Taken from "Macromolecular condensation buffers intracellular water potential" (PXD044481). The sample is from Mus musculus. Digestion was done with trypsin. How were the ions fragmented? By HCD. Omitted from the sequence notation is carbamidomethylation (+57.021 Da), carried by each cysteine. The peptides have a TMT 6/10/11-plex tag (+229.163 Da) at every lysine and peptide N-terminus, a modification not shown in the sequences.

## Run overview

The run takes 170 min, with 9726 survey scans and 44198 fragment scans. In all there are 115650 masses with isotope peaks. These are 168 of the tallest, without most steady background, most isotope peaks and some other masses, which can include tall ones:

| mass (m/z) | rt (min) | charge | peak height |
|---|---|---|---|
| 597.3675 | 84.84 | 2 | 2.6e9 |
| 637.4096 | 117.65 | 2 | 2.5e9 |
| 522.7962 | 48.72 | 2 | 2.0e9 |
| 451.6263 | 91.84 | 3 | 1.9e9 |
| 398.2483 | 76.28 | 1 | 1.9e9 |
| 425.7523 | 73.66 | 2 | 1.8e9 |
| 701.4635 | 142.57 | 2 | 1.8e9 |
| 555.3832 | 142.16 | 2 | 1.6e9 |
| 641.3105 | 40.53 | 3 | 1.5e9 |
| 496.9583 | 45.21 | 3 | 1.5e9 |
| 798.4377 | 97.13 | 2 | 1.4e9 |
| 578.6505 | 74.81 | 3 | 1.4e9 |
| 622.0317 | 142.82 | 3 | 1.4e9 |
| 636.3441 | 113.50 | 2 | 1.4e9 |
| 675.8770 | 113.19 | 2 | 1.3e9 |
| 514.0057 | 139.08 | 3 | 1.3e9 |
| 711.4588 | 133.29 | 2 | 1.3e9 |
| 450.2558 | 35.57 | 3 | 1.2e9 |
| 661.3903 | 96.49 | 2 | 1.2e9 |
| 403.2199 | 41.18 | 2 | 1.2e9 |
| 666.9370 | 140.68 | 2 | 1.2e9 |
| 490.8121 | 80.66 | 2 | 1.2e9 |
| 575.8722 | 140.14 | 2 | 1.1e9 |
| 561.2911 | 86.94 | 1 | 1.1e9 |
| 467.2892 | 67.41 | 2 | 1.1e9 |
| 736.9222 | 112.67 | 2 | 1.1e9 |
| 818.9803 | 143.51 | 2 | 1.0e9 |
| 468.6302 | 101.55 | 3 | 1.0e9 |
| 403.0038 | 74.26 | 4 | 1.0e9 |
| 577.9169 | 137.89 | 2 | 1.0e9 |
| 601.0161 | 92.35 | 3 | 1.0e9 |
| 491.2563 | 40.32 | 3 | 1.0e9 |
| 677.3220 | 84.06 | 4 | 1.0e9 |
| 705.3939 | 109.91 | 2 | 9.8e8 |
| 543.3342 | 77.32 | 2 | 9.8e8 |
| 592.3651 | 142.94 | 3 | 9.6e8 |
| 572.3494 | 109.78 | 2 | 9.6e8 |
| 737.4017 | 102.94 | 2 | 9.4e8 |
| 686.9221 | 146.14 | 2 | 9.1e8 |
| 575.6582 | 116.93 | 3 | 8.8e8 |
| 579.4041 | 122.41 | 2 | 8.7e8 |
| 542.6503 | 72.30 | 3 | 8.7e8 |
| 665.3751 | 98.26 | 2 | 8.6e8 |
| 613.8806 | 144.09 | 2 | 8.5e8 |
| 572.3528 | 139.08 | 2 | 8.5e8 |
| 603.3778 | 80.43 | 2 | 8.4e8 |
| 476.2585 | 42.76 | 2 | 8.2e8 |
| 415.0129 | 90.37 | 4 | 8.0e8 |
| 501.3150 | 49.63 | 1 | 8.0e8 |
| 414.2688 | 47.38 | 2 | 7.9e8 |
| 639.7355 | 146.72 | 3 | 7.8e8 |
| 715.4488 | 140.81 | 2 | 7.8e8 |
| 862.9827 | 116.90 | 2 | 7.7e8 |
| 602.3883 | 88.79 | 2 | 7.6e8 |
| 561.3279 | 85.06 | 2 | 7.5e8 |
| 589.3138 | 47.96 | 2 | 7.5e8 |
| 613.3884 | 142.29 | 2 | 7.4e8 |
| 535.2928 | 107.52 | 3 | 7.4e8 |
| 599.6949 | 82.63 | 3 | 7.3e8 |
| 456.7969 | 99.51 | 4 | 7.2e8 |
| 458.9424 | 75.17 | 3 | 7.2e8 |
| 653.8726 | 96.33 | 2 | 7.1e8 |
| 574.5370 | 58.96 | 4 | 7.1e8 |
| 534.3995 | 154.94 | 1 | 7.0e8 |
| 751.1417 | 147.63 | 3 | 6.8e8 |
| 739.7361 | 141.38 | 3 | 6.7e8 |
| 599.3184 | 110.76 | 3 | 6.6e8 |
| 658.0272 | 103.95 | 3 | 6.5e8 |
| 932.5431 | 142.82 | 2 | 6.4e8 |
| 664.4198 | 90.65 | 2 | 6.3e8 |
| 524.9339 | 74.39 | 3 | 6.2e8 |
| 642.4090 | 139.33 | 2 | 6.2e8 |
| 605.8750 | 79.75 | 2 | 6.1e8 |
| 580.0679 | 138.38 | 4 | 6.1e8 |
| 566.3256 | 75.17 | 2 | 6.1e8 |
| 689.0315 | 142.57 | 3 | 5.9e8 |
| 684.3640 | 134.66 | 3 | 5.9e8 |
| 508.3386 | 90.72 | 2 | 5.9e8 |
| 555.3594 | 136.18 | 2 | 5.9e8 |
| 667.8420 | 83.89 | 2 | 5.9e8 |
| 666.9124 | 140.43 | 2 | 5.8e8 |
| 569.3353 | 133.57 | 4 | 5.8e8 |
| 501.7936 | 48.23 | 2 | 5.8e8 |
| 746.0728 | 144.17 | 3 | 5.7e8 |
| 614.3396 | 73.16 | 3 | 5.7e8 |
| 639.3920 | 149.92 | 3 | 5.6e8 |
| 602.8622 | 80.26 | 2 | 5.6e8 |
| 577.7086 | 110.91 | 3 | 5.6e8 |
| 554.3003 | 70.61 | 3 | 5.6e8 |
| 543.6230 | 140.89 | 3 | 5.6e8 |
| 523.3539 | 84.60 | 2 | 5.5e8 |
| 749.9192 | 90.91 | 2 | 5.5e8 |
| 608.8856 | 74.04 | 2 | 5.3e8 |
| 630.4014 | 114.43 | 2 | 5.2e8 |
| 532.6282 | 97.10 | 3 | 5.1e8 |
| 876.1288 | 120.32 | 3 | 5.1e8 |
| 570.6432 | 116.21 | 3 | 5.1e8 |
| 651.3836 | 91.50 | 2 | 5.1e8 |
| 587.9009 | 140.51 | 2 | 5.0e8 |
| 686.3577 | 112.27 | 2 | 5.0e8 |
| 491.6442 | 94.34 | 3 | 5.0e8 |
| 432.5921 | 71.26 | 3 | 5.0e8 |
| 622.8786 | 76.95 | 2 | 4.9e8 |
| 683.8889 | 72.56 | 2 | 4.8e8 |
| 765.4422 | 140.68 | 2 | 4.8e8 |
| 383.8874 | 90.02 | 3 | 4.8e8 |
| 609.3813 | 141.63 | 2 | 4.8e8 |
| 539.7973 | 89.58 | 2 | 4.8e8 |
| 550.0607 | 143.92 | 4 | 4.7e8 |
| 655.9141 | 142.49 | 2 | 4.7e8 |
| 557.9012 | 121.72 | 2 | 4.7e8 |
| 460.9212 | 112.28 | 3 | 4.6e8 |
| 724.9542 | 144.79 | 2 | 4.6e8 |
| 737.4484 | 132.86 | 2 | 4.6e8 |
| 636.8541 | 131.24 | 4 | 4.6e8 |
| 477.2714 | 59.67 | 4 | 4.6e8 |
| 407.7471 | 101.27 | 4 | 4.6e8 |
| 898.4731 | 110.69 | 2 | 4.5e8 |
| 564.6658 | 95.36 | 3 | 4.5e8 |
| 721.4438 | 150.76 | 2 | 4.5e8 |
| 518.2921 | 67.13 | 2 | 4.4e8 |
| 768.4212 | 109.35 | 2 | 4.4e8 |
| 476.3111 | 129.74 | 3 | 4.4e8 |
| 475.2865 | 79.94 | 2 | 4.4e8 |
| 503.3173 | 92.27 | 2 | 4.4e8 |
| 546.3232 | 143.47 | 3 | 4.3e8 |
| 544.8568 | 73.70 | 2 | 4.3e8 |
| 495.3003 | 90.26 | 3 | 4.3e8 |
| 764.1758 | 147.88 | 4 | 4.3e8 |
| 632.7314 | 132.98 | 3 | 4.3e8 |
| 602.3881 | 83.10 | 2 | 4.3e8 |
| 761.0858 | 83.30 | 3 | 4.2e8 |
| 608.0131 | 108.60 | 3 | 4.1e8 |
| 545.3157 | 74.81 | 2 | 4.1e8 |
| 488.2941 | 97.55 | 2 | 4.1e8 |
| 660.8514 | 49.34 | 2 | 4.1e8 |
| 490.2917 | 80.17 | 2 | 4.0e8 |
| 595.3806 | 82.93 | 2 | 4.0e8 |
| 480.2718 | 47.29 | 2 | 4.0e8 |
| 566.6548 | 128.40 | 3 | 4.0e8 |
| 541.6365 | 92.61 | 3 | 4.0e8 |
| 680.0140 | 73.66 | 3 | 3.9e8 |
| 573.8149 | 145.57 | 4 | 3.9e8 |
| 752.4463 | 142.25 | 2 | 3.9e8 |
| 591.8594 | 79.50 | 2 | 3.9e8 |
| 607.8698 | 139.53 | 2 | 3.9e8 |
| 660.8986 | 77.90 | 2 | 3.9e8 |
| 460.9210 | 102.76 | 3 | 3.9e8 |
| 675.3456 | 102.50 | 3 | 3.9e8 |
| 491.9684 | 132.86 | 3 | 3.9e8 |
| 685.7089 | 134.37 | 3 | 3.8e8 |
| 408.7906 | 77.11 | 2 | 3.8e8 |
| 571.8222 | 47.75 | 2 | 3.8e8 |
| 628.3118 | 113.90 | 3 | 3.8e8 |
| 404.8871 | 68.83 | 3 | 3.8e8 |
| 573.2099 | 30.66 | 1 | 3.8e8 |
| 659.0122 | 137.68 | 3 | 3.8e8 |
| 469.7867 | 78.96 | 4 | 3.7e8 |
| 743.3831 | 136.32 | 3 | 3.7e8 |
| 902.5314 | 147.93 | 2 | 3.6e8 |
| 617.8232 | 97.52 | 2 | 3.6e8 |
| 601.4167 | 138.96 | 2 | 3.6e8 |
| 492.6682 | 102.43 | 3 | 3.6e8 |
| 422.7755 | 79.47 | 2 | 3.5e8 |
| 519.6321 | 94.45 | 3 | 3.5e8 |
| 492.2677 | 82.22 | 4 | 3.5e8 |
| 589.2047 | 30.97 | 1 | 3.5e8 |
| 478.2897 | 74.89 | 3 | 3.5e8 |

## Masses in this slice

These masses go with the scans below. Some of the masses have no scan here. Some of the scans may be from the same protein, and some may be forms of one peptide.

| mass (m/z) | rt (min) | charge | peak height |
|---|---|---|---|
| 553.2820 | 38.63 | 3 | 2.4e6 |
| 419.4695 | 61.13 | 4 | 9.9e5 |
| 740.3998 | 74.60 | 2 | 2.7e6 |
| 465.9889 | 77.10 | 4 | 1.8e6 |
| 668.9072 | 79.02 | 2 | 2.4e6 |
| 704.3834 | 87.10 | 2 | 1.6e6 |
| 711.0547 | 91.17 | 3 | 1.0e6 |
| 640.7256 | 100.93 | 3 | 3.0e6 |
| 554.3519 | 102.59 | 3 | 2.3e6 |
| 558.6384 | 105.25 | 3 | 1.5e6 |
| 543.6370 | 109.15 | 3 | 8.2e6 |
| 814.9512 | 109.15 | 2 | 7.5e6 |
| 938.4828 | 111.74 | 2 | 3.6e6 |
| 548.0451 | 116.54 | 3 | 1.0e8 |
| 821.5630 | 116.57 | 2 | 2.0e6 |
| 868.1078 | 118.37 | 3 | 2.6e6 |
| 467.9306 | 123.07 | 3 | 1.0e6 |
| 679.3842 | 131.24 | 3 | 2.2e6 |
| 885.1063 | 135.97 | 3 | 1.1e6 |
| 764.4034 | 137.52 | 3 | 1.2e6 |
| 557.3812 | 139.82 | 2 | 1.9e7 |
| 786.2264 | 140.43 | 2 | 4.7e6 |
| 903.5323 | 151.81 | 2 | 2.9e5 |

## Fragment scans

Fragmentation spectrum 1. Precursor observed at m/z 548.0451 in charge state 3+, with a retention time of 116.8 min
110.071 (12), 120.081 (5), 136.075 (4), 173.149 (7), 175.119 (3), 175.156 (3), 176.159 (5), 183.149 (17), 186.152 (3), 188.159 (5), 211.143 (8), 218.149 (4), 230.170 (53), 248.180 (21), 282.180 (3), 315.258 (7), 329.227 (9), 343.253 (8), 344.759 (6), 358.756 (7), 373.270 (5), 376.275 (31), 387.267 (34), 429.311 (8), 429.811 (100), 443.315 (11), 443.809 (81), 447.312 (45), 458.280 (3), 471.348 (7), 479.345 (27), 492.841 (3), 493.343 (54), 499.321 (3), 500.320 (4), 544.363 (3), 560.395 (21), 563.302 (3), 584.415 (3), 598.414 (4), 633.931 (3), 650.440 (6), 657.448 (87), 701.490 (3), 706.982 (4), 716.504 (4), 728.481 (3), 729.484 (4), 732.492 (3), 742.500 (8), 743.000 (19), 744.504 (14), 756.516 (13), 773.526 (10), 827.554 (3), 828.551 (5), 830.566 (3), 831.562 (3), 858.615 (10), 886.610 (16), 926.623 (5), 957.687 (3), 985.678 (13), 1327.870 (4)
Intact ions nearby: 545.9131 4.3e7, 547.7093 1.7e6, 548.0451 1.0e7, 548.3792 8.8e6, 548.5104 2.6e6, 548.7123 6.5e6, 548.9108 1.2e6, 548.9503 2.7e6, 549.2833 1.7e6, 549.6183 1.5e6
Peak assignments: whole tag at 230.17 | a(1) at 315.26 | b(1) at 343.25 | y(1) at 376.28 | b(4)++ at 443.81 | y(2)-H2O at 471.35 | y(7)-NH3++ at 598.41 | b(8)++ at 633.93 | y(8)++ at 650.44 | y(5) at 756.52 | a(4) at 858.62 | b(4) at 886.61
Peptide call: LSKVAPVIK
Est. probability: 75%
Protein: Glutamate decarboxylase 2 (Gad2, P48320), if the peptide is right

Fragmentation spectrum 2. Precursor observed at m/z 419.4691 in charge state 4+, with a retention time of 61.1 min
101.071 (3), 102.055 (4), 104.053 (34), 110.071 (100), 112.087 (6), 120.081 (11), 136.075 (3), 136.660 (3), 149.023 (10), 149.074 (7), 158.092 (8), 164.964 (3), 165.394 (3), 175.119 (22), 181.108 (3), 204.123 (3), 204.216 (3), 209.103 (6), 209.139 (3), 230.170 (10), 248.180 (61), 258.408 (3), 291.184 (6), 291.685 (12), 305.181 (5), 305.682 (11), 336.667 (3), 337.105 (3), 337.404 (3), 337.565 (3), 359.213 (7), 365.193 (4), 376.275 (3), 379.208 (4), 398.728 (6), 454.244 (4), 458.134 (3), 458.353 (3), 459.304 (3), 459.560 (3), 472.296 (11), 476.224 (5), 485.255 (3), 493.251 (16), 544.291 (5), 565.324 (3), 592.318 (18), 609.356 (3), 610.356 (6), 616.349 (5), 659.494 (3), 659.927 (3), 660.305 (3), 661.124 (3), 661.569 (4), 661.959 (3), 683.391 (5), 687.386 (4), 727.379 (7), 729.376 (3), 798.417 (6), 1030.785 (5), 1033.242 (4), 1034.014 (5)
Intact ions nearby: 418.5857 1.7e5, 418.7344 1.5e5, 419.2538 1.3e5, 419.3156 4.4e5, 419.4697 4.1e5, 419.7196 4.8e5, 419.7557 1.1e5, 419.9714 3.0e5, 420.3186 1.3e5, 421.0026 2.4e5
Peak assignments: imm Q at 101.07 | imm E at 102.06 | imm M at 104.05 | imm H at 110.07 | imm R-NH3 at 112.09 | imm F at 120.08 | y(1)-NH3 at 158.09 | y(1) at 175.12 | AH-CO internal at 181.11 | AH internal at 209.10 | whole tag at 230.17 | y(6)++ at 365.19 | y(3) at 379.21 | y(4)-NH3 at 476.22 | y(4) at 493.25 | y(5) at 592.32 | y(6) at 729.38
Peptide call: MQGSLEAHVNGFR
Est. probability: 90%
Protein: FACT complex subunit SPT16 (Supt16h, Q920B9)

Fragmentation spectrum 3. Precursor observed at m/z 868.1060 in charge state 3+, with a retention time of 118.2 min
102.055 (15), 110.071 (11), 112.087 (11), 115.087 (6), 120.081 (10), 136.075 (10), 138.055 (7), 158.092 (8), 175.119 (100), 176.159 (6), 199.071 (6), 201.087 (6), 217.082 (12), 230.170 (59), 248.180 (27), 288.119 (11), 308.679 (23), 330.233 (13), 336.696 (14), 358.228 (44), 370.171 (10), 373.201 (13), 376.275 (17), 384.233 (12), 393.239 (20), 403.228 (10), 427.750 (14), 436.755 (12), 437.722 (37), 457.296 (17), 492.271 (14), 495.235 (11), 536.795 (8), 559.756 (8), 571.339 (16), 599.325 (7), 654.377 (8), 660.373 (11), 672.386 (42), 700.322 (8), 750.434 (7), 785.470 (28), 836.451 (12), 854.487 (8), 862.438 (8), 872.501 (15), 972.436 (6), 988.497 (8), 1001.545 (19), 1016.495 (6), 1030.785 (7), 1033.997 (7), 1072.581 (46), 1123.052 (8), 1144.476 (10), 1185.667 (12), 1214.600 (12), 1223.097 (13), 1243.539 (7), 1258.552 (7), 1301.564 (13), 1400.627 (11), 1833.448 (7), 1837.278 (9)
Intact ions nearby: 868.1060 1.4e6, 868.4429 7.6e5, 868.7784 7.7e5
Peak assignments: imm E at 102.06 | imm R-NH3 at 112.09 | y(1)-NH3 at 158.09 | y(1) at 175.12 | SE-H2O internal at 199.07 | EA internal at 201.09 | SE internal at 217.08 | whole tag at 230.17 | SEA internal at 288.12 | y(5)++ at 308.68 | a(1) at 330.23 | b(1) at 358.23 | y(6)++ at 373.20 | y(3) at 403.23 | y(7)++ at 437.72 | b(2) at 457.30 | y(8)++ at 495.24 | y(9)++ at 559.76 | b(3) at 571.34 | y(5)-NH3 at 599.33 | b(4)-H2O at 654.38 | b(4) at 672.39 | y(12)-H2O++ at 700.32 | b(5) at 785.47 | b(6)-H2O at 854.49 | p-NH3+++ at 862.44 | b(6) at 872.50 | y(8)-NH3 at 972.44 | b(7) at 1001.55 | y(18)++ at 1016.50 | b(8) at 1072.58 | y(20)++ at 1123.05 | b(9) at 1185.67 | b(20)++ at 1214.60 | y(11)-NH3 at 1301.56 | y(12)-NH3 at 1400.63
Peptide call: QVNTISEAIVAEEDEEGRLDR
Est. probability: 99%
Protein: Zinc finger protein 830 (Znf830, Q8R1N0)

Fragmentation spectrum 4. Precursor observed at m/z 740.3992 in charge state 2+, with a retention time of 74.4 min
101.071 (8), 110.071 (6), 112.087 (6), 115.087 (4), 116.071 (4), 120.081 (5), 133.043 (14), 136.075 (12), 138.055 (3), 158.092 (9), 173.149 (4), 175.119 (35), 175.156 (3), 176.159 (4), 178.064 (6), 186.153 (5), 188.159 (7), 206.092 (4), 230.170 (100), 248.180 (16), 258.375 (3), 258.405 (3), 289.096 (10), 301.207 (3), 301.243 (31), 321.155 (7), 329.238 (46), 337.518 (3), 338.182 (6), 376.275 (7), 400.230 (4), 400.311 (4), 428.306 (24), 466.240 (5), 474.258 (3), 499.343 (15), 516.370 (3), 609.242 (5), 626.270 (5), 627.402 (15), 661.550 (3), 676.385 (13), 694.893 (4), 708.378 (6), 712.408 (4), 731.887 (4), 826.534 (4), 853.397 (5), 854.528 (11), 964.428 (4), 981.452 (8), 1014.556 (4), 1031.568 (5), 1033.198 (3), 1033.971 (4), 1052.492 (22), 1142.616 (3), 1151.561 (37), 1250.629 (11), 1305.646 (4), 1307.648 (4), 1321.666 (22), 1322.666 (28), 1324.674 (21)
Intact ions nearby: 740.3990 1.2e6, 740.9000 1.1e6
Peak assignments: imm Q at 101.07 | imm R-NH3 at 112.09 | imm C(cam) at 133.04 | imm Y at 136.08 | y(1)-NH3 at 158.09 | y(1) at 175.12 | whole tag at 230.17 | CQ internal at 289.10 | a(1) at 301.24 | y(2)-NH3 at 321.16 | b(1) at 329.24 | y(2) at 338.18 | a(2) at 400.31 | b(2) at 428.31 | y(3) at 466.24 | b(3) at 499.34 | y(4)-NH3 at 609.24 | y(4) at 626.27 | b(4) at 627.40 | p-NH3++ at 731.89 | a(6) at 826.53 | y(6) at 853.40 | b(6) at 854.53 | y(7)-NH3 at 964.43 | y(7) at 981.45 | b(7) at 1014.56 | y(8) at 1052.49 | b(8) at 1142.62 | y(9) at 1151.56
Peptide call: VVAQNICQYR
Est. probability: 99%
Protein: Cell cycle and apoptosis regulator protein 2 (Ccar2, Q8VDP4)

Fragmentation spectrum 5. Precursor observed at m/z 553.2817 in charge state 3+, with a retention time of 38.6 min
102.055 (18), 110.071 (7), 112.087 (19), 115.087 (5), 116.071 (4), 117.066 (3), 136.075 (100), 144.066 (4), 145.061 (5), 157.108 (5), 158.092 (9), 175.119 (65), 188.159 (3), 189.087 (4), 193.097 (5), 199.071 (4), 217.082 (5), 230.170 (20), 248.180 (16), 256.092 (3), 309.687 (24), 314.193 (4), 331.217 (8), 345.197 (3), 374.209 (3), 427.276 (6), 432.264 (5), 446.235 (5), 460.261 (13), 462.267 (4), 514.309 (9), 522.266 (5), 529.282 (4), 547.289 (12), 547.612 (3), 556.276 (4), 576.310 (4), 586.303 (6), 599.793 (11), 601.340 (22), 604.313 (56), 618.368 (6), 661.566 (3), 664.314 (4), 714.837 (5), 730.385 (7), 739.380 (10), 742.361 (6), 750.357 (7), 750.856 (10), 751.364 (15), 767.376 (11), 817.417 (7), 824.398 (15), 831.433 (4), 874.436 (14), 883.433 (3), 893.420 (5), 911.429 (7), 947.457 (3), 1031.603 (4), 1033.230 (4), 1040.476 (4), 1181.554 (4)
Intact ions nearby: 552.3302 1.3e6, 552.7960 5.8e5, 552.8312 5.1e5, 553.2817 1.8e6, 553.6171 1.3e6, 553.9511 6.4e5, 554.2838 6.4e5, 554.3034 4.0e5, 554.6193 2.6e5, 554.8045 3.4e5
Peak assignments: imm E at 102.06 | imm R-NH3 at 112.09 | SG-CO internal at 117.07 | imm Y at 136.08 | SG internal at 145.06 | y(1)-H2O at 157.11 | y(1)-NH3 at 158.09 | y(1) at 175.12 | ES-CO internal at 189.09 | ES-H2O internal at 199.07 | ES internal at 217.08 | whole tag at 230.17 | y(5)++ at 309.69 | y(2)-NH3 at 314.19 | b(1) at 331.22 | y(6)++ at 374.21 | y(3)-NH3 at 427.28 | a(2) at 432.26 | y(8)++ at 446.24 | b(2) at 460.26 | y(4)-NH3 at 514.31 | b(3)-H2O at 529.28 | b(3) at 547.29 | p-NH3+++ at 547.61 | y(10)++ at 556.28 | b(4)-H2O at 586.30 | y(11)++ at 599.79 | y(5)-NH3 at 601.34 | b(4) at 604.31 | y(5) at 618.37 | y(12)++ at 664.31 | y(6)-NH3 at 730.39 | a(5) at 739.38 | b(12)++ at 742.36 | b(5) at 767.38 | y(7)-NH3 at 817.42 | b(6) at 824.40 | y(8)-NH3 at 874.44 | a(7) at 883.43 | b(7)-H2O at 893.42 | b(7) at 911.43 | b(8) at 1040.48 | y(11)-NH3 at 1181.55
Peptide call: TESGYGSESSLRR
Est. probability: 99%
Protein: Ceramide transfer protein (Cert1, Q9EQG9)

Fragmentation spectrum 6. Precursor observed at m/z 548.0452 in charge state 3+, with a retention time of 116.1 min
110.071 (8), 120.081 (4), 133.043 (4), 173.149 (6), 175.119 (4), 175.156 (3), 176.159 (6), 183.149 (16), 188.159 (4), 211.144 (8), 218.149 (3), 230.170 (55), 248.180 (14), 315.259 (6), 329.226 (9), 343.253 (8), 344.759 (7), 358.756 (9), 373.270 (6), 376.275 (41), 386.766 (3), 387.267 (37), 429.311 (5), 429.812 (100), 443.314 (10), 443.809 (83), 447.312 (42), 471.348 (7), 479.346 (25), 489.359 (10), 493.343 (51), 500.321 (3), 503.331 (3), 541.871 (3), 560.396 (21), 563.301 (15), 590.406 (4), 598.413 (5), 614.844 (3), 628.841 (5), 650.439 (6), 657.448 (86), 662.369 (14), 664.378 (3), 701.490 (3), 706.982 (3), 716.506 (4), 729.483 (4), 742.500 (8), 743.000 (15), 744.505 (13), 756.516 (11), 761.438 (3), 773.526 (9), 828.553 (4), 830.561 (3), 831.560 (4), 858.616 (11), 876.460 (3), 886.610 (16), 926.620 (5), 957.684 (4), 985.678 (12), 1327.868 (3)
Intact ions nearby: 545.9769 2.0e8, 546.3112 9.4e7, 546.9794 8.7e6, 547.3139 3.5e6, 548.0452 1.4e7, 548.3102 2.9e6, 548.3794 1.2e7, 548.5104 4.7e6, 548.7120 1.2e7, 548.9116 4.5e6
Peak assignments: whole tag at 230.17 | a(1) at 315.26 | b(1) at 343.25 | y(1) at 376.28 | b(4)++ at 443.81 | y(2)-H2O at 471.35 | y(2) at 489.36 | y(7)-NH3++ at 598.41 | y(8)++ at 650.44 | y(5) at 756.52 | a(4) at 858.62 | b(4) at 886.61
Peptide call: LSKVAPVIK
Est. probability: 90%
Protein: Glutamate decarboxylase 2 (Gad2, P48320)

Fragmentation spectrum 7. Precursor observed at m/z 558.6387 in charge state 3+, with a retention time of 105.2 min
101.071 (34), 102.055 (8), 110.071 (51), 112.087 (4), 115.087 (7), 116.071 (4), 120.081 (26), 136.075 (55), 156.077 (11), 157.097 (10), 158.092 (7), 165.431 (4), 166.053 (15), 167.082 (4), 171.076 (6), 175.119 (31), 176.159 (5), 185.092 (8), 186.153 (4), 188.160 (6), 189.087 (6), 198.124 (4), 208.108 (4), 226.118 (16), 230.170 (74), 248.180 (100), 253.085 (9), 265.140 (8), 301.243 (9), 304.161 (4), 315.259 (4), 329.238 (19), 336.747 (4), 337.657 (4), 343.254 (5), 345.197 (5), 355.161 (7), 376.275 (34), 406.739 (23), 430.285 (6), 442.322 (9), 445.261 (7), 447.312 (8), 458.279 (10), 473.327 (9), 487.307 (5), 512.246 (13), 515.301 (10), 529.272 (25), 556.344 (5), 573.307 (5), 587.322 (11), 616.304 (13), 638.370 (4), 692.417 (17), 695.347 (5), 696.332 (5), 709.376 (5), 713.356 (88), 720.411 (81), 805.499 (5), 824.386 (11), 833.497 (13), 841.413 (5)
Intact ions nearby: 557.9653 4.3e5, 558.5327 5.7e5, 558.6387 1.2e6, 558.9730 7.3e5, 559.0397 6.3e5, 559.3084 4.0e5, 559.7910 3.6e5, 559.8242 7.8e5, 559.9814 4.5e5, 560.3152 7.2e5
Peak assignments: imm Q at 101.07 | imm E at 102.06 | imm R-NH3 at 112.09 | imm Y at 136.08 | y(1)-NH3 at 158.09 | y(1) at 175.12 | whole tag at 230.17 | y(4)++ at 265.14 | a(1) at 301.24 | y(2) at 304.16 | b(1) at 329.24 | PQE internal at 355.16 | b(2) at 442.32 | y(4)-NH3 at 512.25 | y(4) at 529.27 | y(5) at 616.30 | a(4) at 692.42 | y(6)-H2O at 695.35 | y(6)-NH3 at 696.33 | y(6) at 713.36 | b(4) at 720.41 | a(5) at 805.50 | y(7)-NH3 at 824.39 | b(5) at 833.50 | y(7) at 841.41
Peptide call: VLDYIQPSPQER
Est. probability: 99%
Protein: RNA binding motif protein 6 (Rbm6, S4R1W5)

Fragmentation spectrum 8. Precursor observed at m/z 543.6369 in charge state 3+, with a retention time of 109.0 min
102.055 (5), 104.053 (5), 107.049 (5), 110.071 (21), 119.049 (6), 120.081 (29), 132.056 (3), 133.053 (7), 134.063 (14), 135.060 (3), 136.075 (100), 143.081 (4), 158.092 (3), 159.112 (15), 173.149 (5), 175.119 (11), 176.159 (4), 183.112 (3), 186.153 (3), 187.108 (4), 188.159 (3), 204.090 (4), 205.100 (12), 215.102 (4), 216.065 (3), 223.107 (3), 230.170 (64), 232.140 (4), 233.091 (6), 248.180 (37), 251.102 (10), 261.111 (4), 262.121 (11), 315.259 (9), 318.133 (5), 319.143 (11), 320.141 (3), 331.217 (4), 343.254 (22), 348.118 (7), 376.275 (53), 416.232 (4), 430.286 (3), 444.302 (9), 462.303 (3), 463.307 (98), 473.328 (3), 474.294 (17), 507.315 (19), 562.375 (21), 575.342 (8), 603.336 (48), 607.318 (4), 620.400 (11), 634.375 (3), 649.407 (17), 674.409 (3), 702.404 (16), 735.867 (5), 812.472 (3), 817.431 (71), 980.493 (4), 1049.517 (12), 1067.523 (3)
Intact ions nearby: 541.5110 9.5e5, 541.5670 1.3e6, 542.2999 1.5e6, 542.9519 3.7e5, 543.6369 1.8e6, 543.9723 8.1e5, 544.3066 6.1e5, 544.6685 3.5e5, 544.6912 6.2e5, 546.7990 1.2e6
Peak assignments: imm E at 102.06 | imm M at 104.05 | imm Y at 136.08 | SV-CO internal at 159.11 | SV internal at 187.11 | VD internal at 215.10 | YS-CO internal at 223.11 | whole tag at 230.17 | YS-H2O internal at 233.09 | YS internal at 251.10 | a(1) at 315.26 | b(1) at 343.25 | y(1) at 376.28 | y(2) at 463.31 | b(2) at 474.29 | y(3) at 562.38 | a(3) at 575.34 | b(3) at 603.34 | y(4) at 649.41 | a(4) at 674.41 | b(4) at 702.40 | y(5) at 812.47 | b(5) at 817.43 | b(6) at 980.49 | b(7)-H2O at 1049.52 | b(7) at 1067.52
Peptide call: IMEVDYSVSK
Est. probability: 99%
Protein: Insulin-like growth factor 2 mRNA-binding protein 2 (Igf2bp2, Q5SF07)

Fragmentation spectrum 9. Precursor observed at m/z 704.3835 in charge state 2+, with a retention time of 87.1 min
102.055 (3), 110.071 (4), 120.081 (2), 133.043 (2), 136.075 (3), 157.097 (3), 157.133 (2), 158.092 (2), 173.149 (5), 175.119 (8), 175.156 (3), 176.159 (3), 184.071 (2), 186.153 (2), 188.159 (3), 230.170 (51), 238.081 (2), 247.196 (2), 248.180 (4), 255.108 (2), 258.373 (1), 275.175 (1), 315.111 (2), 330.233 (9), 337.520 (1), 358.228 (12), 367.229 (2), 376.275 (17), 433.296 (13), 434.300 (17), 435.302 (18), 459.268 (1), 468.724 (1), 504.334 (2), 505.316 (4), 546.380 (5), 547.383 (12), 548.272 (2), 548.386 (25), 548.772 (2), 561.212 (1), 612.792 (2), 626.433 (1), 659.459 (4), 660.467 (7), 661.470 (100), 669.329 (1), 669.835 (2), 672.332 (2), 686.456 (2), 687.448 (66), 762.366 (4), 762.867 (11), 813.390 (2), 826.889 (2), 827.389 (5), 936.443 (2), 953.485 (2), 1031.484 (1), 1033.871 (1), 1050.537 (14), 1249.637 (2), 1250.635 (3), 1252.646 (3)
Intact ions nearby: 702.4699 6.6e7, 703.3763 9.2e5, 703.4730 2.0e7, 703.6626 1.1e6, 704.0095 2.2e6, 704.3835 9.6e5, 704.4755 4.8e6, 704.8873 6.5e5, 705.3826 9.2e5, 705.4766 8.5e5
Peak assignments: imm C(cam) at 133.04 | imm Y at 136.08 | y(1)-NH3 at 158.09 | y(1) at 175.12 | whole tag at 230.17 | a(1) at 330.23 | b(1) at 358.23 | b(4) at 672.33 | b(6) at 936.44 | y(8) at 953.49 | y(9) at 1050.54
Peptide call: QPGCYTLALR
Est. probability: 90%
Protein: Chimaerin (Chn2, Q3V2R3)

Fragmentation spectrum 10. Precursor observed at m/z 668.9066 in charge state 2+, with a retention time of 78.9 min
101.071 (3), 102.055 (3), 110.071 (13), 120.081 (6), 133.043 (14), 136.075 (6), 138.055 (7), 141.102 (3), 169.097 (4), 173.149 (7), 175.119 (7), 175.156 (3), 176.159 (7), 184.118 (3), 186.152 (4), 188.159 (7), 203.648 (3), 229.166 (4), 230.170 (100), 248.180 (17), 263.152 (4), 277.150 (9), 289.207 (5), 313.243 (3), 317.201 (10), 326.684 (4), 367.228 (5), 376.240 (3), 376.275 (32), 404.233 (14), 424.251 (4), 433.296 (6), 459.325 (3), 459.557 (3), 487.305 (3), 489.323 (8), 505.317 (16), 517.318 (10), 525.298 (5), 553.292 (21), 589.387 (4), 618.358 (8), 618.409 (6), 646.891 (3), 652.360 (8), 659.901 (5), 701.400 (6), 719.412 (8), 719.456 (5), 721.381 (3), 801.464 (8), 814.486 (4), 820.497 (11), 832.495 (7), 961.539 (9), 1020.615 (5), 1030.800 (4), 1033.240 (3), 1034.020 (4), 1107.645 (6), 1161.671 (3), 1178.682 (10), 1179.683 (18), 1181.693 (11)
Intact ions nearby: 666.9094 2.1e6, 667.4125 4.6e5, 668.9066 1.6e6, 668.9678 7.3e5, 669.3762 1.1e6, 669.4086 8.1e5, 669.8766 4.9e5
Peak assignments: imm E at 102.06 | whole tag at 230.17 | a(1) at 289.21 | b(1) at 317.20 | a(2) at 376.24 | y(1) at 376.28 | b(2) at 404.23 | y(2)-H2O at 487.31 | a(3) at 489.32 | y(2) at 505.32 | b(3) at 517.32 | p-H2O++ at 659.90 | b(5)-H2O at 701.40 | b(5) at 719.41 | y(4) at 719.46 | b(6)-H2O at 814.49 | y(5) at 820.50 | b(6) at 832.50 | b(7) at 961.54 | y(7) at 1020.62
Peptide call: SSLTTIEK
Est. probability: 99%
Protein: Solute carrier organic anion transporter family member 2A1 (Slco2a1, Q9EPT5)

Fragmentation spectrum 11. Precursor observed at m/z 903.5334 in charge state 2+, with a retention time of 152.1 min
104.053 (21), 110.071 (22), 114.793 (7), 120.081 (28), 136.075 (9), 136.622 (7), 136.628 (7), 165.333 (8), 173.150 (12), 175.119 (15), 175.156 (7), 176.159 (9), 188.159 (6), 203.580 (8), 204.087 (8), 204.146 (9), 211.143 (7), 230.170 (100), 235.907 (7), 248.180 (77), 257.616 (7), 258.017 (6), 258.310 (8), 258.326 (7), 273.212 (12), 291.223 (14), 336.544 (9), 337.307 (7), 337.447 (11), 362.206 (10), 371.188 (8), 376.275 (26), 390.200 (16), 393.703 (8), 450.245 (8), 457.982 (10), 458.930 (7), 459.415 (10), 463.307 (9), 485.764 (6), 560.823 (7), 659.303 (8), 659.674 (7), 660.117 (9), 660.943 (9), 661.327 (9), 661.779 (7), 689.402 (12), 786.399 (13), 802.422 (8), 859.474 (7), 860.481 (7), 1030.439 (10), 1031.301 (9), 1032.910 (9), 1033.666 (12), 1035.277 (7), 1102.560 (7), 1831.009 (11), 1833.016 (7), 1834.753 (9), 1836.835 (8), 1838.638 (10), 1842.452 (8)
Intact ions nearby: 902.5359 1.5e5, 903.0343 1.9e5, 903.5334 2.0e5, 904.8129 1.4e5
Peak assignments: -
Peptide call: not identified

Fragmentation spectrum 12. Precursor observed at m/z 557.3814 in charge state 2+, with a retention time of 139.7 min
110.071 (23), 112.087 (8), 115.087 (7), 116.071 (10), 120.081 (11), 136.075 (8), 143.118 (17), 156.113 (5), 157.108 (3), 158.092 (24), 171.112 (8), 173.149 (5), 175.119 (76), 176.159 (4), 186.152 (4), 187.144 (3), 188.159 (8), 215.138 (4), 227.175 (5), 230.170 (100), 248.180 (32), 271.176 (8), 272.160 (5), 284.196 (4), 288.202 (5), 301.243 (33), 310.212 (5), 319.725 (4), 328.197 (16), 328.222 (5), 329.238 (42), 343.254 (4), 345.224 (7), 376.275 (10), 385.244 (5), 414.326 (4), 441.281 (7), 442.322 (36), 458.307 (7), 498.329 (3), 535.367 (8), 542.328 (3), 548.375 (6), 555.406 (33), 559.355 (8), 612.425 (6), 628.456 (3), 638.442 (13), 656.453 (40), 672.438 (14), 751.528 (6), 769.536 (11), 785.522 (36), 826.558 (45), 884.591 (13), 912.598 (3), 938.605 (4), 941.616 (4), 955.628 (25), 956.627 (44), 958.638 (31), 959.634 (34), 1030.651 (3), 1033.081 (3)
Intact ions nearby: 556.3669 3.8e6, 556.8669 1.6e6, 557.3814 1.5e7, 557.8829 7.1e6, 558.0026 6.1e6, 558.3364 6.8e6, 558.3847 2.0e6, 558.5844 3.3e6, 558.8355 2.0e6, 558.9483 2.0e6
Peak assignments: imm R-NH3 at 112.09 | LG-CO internal at 143.12 | y(1)-H2O at 157.11 | y(1)-NH3 at 158.09 | LG internal at 171.11 | y(1) at 175.12 | LT-CO internal at 187.14 | LT internal at 215.14 | LL internal at 227.18 | whole tag at 230.17 | y(2)-NH3 at 271.18 | TLG internal at 272.16 | LGI internal at 284.20 | y(2) at 288.20 | a(1) at 301.24 | LLT-H2O internal at 310.21 | y(3)-NH3 at 328.20 | LLT internal at 328.22 | b(1) at 329.24 | y(3) at 345.22 | LTLG internal at 385.24 | a(2) at 414.33 | y(4)-NH3 at 441.28 | b(2) at 442.32 | y(4) at 458.31 | y(5)-NH3 at 542.33 | p-H2O++ at 548.38 | b(3) at 555.41 | y(5) at 559.36 | a(4) at 628.46 | b(4)-H2O at 638.44 | b(4) at 656.45 | y(6) at 672.44 | b(5)-H2O at 751.53 | b(5) at 769.54 | y(7) at 785.52 | b(6) at 826.56
Peptide call: VLLTLGIR
Est. probability: 99%
Protein: Cell cycle and apoptosis regulator protein 2 (Ccar2, Q8VDP4)

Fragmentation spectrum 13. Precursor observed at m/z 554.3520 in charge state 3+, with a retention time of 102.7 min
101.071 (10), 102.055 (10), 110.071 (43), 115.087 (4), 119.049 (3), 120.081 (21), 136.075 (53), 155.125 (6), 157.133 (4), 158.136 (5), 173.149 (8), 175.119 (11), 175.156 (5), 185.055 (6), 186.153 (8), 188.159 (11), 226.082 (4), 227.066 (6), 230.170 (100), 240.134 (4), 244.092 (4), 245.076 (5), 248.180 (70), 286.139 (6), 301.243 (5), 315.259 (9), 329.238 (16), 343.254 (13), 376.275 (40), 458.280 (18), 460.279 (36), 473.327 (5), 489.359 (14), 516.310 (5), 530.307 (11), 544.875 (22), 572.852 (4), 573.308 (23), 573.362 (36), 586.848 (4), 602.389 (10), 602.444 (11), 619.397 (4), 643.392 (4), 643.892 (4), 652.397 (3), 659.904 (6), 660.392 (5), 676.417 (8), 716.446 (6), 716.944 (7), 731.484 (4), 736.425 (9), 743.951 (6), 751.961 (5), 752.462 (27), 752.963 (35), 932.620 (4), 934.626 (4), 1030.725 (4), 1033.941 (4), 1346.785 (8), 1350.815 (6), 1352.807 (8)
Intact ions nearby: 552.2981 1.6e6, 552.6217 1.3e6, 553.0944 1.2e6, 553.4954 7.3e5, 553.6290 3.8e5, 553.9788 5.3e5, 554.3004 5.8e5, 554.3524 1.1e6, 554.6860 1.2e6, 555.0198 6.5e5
Peak assignments: imm E at 102.06 | whole tag at 230.17 | a(1) at 315.26 | b(1) at 343.25 | y(1) at 376.28 | b(2) at 458.28 | y(2) at 489.36 | b(5)++ at 530.31 | y(5)++ at 544.88 | b(3) at 573.31 | b(6)++ at 586.85 | y(6)++ at 602.39 | y(3) at 602.44 | b(7)++ at 643.39 | b(7)++ isotope at 643.89 | y(7)++ at 659.90 | y(4) at 731.48
Peptide call: LDDKELLK
Est. probability: 99%
Protein: Rab3 GTPase-activating protein non-catalytic subunit (Rab3gap2, Q8BMG7)

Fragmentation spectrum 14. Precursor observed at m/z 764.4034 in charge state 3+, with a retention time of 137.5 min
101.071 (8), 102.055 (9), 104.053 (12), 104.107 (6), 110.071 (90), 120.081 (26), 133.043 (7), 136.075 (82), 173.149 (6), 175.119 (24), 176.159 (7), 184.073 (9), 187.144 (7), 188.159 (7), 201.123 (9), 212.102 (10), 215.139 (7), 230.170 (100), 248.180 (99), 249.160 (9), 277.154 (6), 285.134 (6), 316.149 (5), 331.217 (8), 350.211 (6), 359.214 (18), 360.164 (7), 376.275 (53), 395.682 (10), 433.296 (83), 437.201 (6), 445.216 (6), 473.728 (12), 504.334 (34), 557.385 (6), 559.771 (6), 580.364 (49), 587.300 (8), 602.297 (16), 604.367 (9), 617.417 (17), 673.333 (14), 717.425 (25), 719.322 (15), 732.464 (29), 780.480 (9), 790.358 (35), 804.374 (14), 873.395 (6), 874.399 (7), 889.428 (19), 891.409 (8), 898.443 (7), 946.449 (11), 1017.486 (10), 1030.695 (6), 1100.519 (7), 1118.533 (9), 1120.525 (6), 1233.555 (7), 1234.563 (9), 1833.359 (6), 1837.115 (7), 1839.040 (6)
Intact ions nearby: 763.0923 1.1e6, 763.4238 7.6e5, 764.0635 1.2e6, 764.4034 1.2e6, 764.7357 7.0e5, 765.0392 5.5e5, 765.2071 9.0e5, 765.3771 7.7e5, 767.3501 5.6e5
Peak assignments: imm E at 102.06 | imm H at 110.07 | imm F at 120.08 | imm C(cam) at 133.04 | whole tag at 230.17 | a(1) at 331.22 | b(1) at 359.21 | y(1) at 376.28 | y(2) at 433.30 | y(3) at 580.36 | y(4) at 717.43 | b(4) at 719.32 | b(5) at 790.36 | b(6) at 889.43 | b(7) at 946.45 | b(8) at 1017.49 | b(9)-H2O at 1100.52 | b(9) at 1118.53
Peptide call: EACEAVGATLETLHFGK
Est. probability: 90%
Protein: Mitogen-activated protein kinase kinase kinase 5 (Map3k5, O35099)

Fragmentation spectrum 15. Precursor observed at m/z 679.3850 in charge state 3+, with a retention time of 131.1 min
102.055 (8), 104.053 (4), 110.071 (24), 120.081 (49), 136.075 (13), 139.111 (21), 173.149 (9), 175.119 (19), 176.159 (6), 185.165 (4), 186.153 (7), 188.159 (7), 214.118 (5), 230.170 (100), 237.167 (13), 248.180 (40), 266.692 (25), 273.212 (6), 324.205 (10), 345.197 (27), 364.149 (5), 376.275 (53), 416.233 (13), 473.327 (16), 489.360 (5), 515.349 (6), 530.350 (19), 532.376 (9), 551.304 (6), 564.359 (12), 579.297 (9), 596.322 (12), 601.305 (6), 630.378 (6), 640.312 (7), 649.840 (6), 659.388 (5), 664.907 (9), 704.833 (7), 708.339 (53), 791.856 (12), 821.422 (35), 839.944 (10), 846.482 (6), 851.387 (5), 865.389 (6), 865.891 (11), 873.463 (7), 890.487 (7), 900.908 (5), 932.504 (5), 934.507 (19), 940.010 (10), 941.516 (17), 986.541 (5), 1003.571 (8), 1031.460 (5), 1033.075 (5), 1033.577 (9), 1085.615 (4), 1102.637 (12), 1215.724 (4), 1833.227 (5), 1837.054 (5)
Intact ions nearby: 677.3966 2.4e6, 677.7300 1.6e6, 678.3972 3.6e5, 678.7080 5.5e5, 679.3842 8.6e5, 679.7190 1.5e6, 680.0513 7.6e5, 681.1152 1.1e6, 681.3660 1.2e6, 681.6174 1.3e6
Peak assignments: imm E at 102.06 | imm F at 120.08 | whole tag at 230.17 | y(2)++ at 266.69 | y(3)++ at 324.21 | b(1) at 345.20 | FTD internal at 364.15 | y(1) at 376.28 | y(2)-NH3 at 515.35 | y(2) at 532.38 | y(3)-NH3 at 630.38 | y(9)++ at 664.91 | b(4) at 708.34 | b(5) at 821.42 | y(12)++ at 846.48 | y(5)-NH3 at 873.46 | y(5) at 890.49 | b(6) at 934.51 | y(6)-NH3 at 986.54 | y(6) at 1003.57 | b(7) at 1033.58 | y(7)-NH3 at 1085.62 | y(7) at 1102.64 | y(8) at 1215.72
Peptide call: DFTDLIVINEDRK
Est. probability: 99%
Protein: Ribosome production factor 1 (Rpf1, Q7TND5)

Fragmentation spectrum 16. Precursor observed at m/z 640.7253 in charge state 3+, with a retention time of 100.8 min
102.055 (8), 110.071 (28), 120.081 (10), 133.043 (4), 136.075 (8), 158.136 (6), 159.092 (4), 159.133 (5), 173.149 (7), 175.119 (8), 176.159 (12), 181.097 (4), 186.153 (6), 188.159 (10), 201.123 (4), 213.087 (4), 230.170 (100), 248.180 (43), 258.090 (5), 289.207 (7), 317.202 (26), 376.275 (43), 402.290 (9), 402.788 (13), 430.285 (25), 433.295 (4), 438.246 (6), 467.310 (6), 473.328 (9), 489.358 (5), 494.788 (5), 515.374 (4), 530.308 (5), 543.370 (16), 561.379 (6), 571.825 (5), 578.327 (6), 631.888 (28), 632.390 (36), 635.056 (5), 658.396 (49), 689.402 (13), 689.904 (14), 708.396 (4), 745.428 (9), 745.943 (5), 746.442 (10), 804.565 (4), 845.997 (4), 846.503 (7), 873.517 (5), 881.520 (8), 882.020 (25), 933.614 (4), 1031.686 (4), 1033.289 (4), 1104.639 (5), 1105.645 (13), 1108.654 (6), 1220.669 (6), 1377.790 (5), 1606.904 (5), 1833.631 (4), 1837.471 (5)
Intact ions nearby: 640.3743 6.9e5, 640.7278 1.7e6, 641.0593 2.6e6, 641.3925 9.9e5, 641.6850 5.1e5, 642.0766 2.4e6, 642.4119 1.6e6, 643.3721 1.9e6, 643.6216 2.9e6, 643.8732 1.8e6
Peak assignments: imm E at 102.06 | whole tag at 230.17 | a(1) at 289.21 | b(1) at 317.20 | y(1) at 376.28 | a(2) at 402.29 | y(3)++ at 402.79 | b(2) at 430.29 | y(4)++ at 467.31 | a(3) at 515.37 | b(3) at 543.37 | y(7)++ at 631.89 | y(7)++ isotope at 632.39 | b(4) at 658.40 | y(8)++ at 689.40 | y(8)++ isotope at 689.90 | b(5) at 745.43 | y(9)++ at 745.94 | y(3) at 804.57 | y(4) at 933.61 | y(8) at 1377.79
Peptide call: SLLN[Deamidated]SLEEAKK
Est. probability: 99%
Protein: Clusterin (Clu, Q06890)

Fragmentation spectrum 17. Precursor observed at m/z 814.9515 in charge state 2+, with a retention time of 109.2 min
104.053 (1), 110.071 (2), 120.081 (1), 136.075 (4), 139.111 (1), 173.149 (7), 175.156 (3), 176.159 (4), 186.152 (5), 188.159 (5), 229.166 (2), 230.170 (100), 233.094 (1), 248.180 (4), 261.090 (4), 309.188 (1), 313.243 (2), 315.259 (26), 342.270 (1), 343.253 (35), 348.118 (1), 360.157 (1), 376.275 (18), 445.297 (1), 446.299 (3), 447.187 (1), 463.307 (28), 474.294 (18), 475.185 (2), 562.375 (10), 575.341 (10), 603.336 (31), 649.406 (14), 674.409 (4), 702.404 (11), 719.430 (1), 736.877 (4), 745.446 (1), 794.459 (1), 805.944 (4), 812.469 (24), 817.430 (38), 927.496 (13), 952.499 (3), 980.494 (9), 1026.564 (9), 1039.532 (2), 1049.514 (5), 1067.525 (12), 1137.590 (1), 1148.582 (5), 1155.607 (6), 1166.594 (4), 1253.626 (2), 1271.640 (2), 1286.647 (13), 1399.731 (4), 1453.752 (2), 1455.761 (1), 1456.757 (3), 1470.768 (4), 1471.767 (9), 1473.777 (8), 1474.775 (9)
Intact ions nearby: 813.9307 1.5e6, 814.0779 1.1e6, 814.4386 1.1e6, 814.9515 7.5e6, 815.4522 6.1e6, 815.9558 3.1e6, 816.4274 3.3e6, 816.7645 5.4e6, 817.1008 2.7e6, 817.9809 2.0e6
Same neutral mass as scan 8, in a different charge state and at about the same time. Recurring here: scan 8's b(5), b(6), b(7), y(1), y(2), y(3), y(4) and y(5).
Peak assignments: imm M at 104.05 | imm Y at 136.08 | whole tag at 230.17 | ME-CO internal at 233.09 | ME internal at 261.09 | a(1) at 315.26 | b(1) at 343.25 | MEV internal at 360.16 | y(1) at 376.28 | y(2)-H2O at 445.30 | a(2) at 446.30 | y(2) at 463.31 | b(2) at 474.29 | MEVD internal at 475.19 | y(3) at 562.38 | a(3) at 575.34 | b(3) at 603.34 | y(4) at 649.41 | a(4) at 674.41 | b(4) at 702.40 | y(5)-H2O at 794.46 | p-H2O++ at 805.94 | y(5) at 812.47 | b(5) at 817.43 | y(6) at 927.50 | a(6) at 952.50 | b(6) at 980.49 | y(7) at 1026.56 | a(7) at 1039.53 | b(7)-H2O at 1049.51 | b(7) at 1067.53 | y(8)-H2O at 1137.59 | b(8)-H2O at 1148.58 | y(8) at 1155.61 | b(8) at 1166.59 | b(9) at 1253.63 | y(9) at 1286.65
Peptide call: IMEVDYSVSK
Est. probability: 99%
Protein: Insulin-like growth factor 2 mRNA-binding protein 2 (Igf2bp2, Q5SF07)

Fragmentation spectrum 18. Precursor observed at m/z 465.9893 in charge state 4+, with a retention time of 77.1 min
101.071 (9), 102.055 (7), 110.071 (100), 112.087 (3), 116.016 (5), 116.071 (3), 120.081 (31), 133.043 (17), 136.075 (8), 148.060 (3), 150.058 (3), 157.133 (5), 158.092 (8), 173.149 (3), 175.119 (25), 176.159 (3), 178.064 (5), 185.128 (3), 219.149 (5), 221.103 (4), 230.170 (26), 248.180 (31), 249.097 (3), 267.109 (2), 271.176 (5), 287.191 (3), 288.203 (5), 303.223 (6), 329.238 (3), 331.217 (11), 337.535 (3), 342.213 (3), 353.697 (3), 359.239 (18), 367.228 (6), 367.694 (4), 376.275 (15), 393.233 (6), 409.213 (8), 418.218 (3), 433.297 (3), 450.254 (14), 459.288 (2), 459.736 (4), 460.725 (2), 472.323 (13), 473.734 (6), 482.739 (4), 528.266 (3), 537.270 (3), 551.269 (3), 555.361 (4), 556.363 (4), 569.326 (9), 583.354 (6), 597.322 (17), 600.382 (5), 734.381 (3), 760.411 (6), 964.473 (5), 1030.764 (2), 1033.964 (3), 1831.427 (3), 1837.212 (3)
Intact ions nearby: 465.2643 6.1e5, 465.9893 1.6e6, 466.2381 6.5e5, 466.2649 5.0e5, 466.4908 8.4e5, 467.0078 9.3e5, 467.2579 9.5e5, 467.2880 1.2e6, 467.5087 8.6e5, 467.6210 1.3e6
Peak assignments: imm Q at 101.07 | imm E at 102.06 | imm H at 110.07 | imm R-NH3 at 112.09 | imm F at 120.08 | imm C(cam) at 133.04 | imm Y at 136.08 | LA-CO internal at 157.13 | y(1)-NH3 at 158.09 | y(1) at 175.12 | LA internal at 185.13 | whole tag at 230.17 | EH-H2O internal at 249.10 | EH internal at 267.11 | y(2)-NH3 at 271.18 | y(2) at 288.20 | y(3)-NH3 at 342.21 | y(3) at 359.24 | b(4)++ at 367.69 | b(1) at 393.23 | b(5)-H2O++ at 409.21 | b(5)++ at 418.22 | b(2) at 450.25 | y(4) at 472.32 | b(6)-H2O++ at 473.73 | b(6)++ at 482.74 | b(7)++ at 551.27 | a(3) at 569.33 | y(5)-NH3 at 583.35 | b(3) at 597.32 | y(5) at 600.38 | b(4) at 734.38 | y(6) at 760.41 | b(6) at 964.47
Peptide call: YGFHTEHCQLALR
Est. probability: 99%
Protein: Putative ATP-dependent RNA helicase DHX57 (Dhx57, Q6P5D3)

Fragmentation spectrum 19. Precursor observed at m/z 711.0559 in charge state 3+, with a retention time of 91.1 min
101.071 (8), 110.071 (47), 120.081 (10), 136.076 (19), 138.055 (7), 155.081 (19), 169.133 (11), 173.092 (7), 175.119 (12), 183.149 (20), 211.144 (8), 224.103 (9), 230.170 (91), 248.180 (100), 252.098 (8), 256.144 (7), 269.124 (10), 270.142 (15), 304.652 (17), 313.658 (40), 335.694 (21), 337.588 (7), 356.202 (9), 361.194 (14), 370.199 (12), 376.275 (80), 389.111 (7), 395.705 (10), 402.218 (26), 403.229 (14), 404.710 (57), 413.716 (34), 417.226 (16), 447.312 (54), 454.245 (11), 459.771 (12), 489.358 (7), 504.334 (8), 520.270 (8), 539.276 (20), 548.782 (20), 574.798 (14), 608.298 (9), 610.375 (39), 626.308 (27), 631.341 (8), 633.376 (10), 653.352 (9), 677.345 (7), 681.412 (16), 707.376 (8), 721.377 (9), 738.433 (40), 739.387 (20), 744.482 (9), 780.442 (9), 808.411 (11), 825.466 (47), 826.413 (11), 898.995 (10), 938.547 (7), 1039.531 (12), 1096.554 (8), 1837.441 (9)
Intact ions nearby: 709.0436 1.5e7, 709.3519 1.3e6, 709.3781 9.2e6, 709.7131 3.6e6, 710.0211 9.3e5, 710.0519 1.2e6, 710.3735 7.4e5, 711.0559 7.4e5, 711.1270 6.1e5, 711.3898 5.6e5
Peak assignments: imm H at 110.07 | imm Y at 136.08 | GP internal at 155.08 | PL-CO internal at 183.15 | PL internal at 211.14 | whole tag at 230.17 | NGP internal at 269.12 | b(3)++ at 270.14 | b(4)-H2O++ at 304.65 | b(4)++ at 313.66 | b(5)-H2O++ at 361.19 | b(5)++ at 370.20 | y(1) at 376.28 | b(2) at 402.22 | b(6)-H2O++ at 404.71 | b(6)++ at 413.72 | y(2) at 447.31 | b(7)-H2O++ at 454.25 | b(8)++ at 520.27 | b(3) at 539.28 | b(9)++ at 548.78 | b(4)-H2O at 608.30 | y(3) at 610.38 | b(4) at 626.31 | y(4) at 681.41 | b(5)-H2O at 721.38 | y(5) at 738.43 | b(5) at 739.39 | b(6)-H2O at 808.41 | y(6) at 825.47 | y(7) at 938.55 | b(8) at 1039.53 | b(9) at 1096.55
Peptide call: GDHSISVNGPLSGAYAK
Est. probability: 99%
Protein: Inositol 1,4,5-trisphosphate-gated calcium channel ITPR2 (Itpr2, Q9Z329)

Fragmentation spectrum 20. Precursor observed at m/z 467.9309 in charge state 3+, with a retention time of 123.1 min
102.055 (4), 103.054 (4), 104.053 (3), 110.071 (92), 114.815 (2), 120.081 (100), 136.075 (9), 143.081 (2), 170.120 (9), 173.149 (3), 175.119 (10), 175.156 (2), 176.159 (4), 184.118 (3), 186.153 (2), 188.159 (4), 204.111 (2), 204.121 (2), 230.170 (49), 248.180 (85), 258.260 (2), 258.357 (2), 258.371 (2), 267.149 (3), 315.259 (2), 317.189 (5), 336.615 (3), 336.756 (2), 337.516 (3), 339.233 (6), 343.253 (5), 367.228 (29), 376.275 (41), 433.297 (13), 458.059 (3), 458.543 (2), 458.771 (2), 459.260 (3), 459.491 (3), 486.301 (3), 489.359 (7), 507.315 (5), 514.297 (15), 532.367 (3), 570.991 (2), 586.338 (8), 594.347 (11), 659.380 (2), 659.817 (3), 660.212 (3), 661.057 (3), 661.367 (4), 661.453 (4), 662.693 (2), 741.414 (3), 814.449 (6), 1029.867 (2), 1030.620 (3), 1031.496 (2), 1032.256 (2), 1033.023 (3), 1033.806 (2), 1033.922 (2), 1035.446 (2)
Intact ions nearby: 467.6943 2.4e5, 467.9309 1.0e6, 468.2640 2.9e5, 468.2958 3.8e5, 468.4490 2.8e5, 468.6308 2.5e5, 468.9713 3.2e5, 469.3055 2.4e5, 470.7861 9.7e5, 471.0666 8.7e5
Peak assignments: imm M at 104.05 | imm H at 110.07 | imm F at 120.08 | b(1)++ at 184.12 | whole tag at 230.17 | a(1) at 339.23 | b(1) at 367.23 | y(1) at 376.28 | a(2) at 486.30 | y(2) at 507.32 | b(2) at 514.30 | y(3) at 594.35 | b(3) at 661.37 | y(4) at 741.41
Peptide call: HFFFSMK
Est. probability: 98%
Protein: Rho guanine nucleotide exchange factor 28 (Arhgef28, P97433)

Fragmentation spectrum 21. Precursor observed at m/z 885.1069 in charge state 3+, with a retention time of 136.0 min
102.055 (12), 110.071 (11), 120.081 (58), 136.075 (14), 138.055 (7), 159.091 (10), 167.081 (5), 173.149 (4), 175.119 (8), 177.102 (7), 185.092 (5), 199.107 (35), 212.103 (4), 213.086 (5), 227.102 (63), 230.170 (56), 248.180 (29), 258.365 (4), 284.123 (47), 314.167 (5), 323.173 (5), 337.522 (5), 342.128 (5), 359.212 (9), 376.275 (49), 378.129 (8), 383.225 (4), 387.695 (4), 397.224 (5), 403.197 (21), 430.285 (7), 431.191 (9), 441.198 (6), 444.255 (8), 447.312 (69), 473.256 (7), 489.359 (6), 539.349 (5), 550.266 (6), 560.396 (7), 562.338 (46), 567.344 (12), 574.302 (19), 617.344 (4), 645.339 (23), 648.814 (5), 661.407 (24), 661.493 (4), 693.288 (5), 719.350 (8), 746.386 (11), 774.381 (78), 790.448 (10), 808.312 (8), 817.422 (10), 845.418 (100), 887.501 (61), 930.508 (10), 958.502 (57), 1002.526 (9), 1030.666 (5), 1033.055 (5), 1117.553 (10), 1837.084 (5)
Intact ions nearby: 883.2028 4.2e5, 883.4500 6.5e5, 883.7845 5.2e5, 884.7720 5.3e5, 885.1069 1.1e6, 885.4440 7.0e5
Peak assignments: imm E at 102.06 | imm F at 120.08 | DP-CO internal at 185.09 | PE-CO internal at 199.11 | DP internal at 213.09 | PE internal at 227.10 | whole tag at 230.17 | PEG internal at 284.12 | DPE internal at 342.13 | b(1) at 359.21 | y(1) at 376.28 | FDD internal at 378.13 | y(2)-NH3 at 430.29 | PEGF internal at 431.19 | DPEV internal at 441.20 | y(6)++ at 444.26 | y(2) at 447.31 | b(2) at 473.26 | y(3) at 562.34 | b(3) at 574.30 | a(4) at 617.34 | b(4) at 645.34 | y(4) at 661.41 | PEGFFD internal at 693.29 | a(5) at 746.39 | b(5) at 774.38 | y(5) at 790.45 | a(6) at 817.42 | b(6) at 845.42 | y(6) at 887.50 | a(7) at 930.51 | b(7) at 958.50 | y(7) at 1002.53 | y(8) at 1117.55
Peptide call: ENTAEALPEGFFDDPEVDAK picked at isotope +1
Est. probability: 99%
Protein: Zinc finger protein 830 (Znf830, Q8R1N0)

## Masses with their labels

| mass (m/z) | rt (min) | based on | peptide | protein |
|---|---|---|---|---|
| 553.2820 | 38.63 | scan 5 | TESGYGSESSLRR | Cert1 |
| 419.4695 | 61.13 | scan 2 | MQGSLEAHVNGFR | Supt16h |
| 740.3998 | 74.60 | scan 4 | VVAQNICQYR | Ccar2 |
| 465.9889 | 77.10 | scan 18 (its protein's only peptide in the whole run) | YGFHTEHCQLALR | Dhx57 (rests on one peptide) |
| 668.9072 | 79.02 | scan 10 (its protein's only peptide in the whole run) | SSLTTIEK | Slco2a1 (rests on one peptide) |
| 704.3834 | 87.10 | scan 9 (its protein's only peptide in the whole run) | QPGCYTLALR | Chn2 (rests on one peptide) |
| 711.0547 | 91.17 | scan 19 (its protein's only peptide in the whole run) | GDHSISVNGPLSGAYAK | Itpr2 (rests on one peptide) |
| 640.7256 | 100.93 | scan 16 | SLLN[Deamidated]SLEEAKK | Clu |
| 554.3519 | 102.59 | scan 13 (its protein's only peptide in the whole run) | LDDKELLK | Rab3gap2 (rests on one peptide) |
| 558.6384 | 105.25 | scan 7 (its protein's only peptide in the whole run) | VLDYIQPSPQER | Rbm6 (rests on one peptide) |
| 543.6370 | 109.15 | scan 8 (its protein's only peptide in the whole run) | IMEVDYSVSK | Igf2bp2 (rests on one peptide) |
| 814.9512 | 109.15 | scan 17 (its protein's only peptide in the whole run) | IMEVDYSVSK | Igf2bp2 (rests on one peptide) |
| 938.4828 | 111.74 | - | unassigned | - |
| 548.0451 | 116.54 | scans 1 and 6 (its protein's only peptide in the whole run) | LSKVAPVIK | Gad2 (rests on one peptide) |
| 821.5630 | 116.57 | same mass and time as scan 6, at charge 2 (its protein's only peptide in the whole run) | LSKVAPVIK | Gad2 (rests on one peptide) |
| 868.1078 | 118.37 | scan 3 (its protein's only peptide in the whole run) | QVNTISEAIVAEEDEEGRLDR | Znf830 (rests on one peptide) |
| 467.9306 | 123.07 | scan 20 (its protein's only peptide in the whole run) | HFFFSMK | Arhgef28 (rests on one peptide) |
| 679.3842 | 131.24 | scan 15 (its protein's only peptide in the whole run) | DFTDLIVINEDRK | Rpf1 (rests on one peptide) |
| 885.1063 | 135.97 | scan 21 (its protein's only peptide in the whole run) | ENTAEALPEGFFDDPEVDAK picked at isotope +1 | Znf830 (rests on one peptide) |
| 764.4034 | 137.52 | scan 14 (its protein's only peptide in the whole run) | EACEAVGATLETLHFGK | Map3k5 (rests on one peptide) |
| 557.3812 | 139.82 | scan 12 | VLLTLGIR | Ccar2 |
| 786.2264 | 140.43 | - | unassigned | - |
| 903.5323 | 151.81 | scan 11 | unassigned | - |

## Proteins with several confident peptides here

- Scans 3 and 21: 2 peptides of Zinc finger protein 830 (Znf830, Q8R1N0). These scans cover residues 231-250 and 274-294 of its 363 residues.
- Scans 4 and 12: 2 peptides of Cell cycle and apoptosis regulator protein 2 (Ccar2, Q8VDP4). These scans cover residues 727-734 and 747-756 of its 922 residues.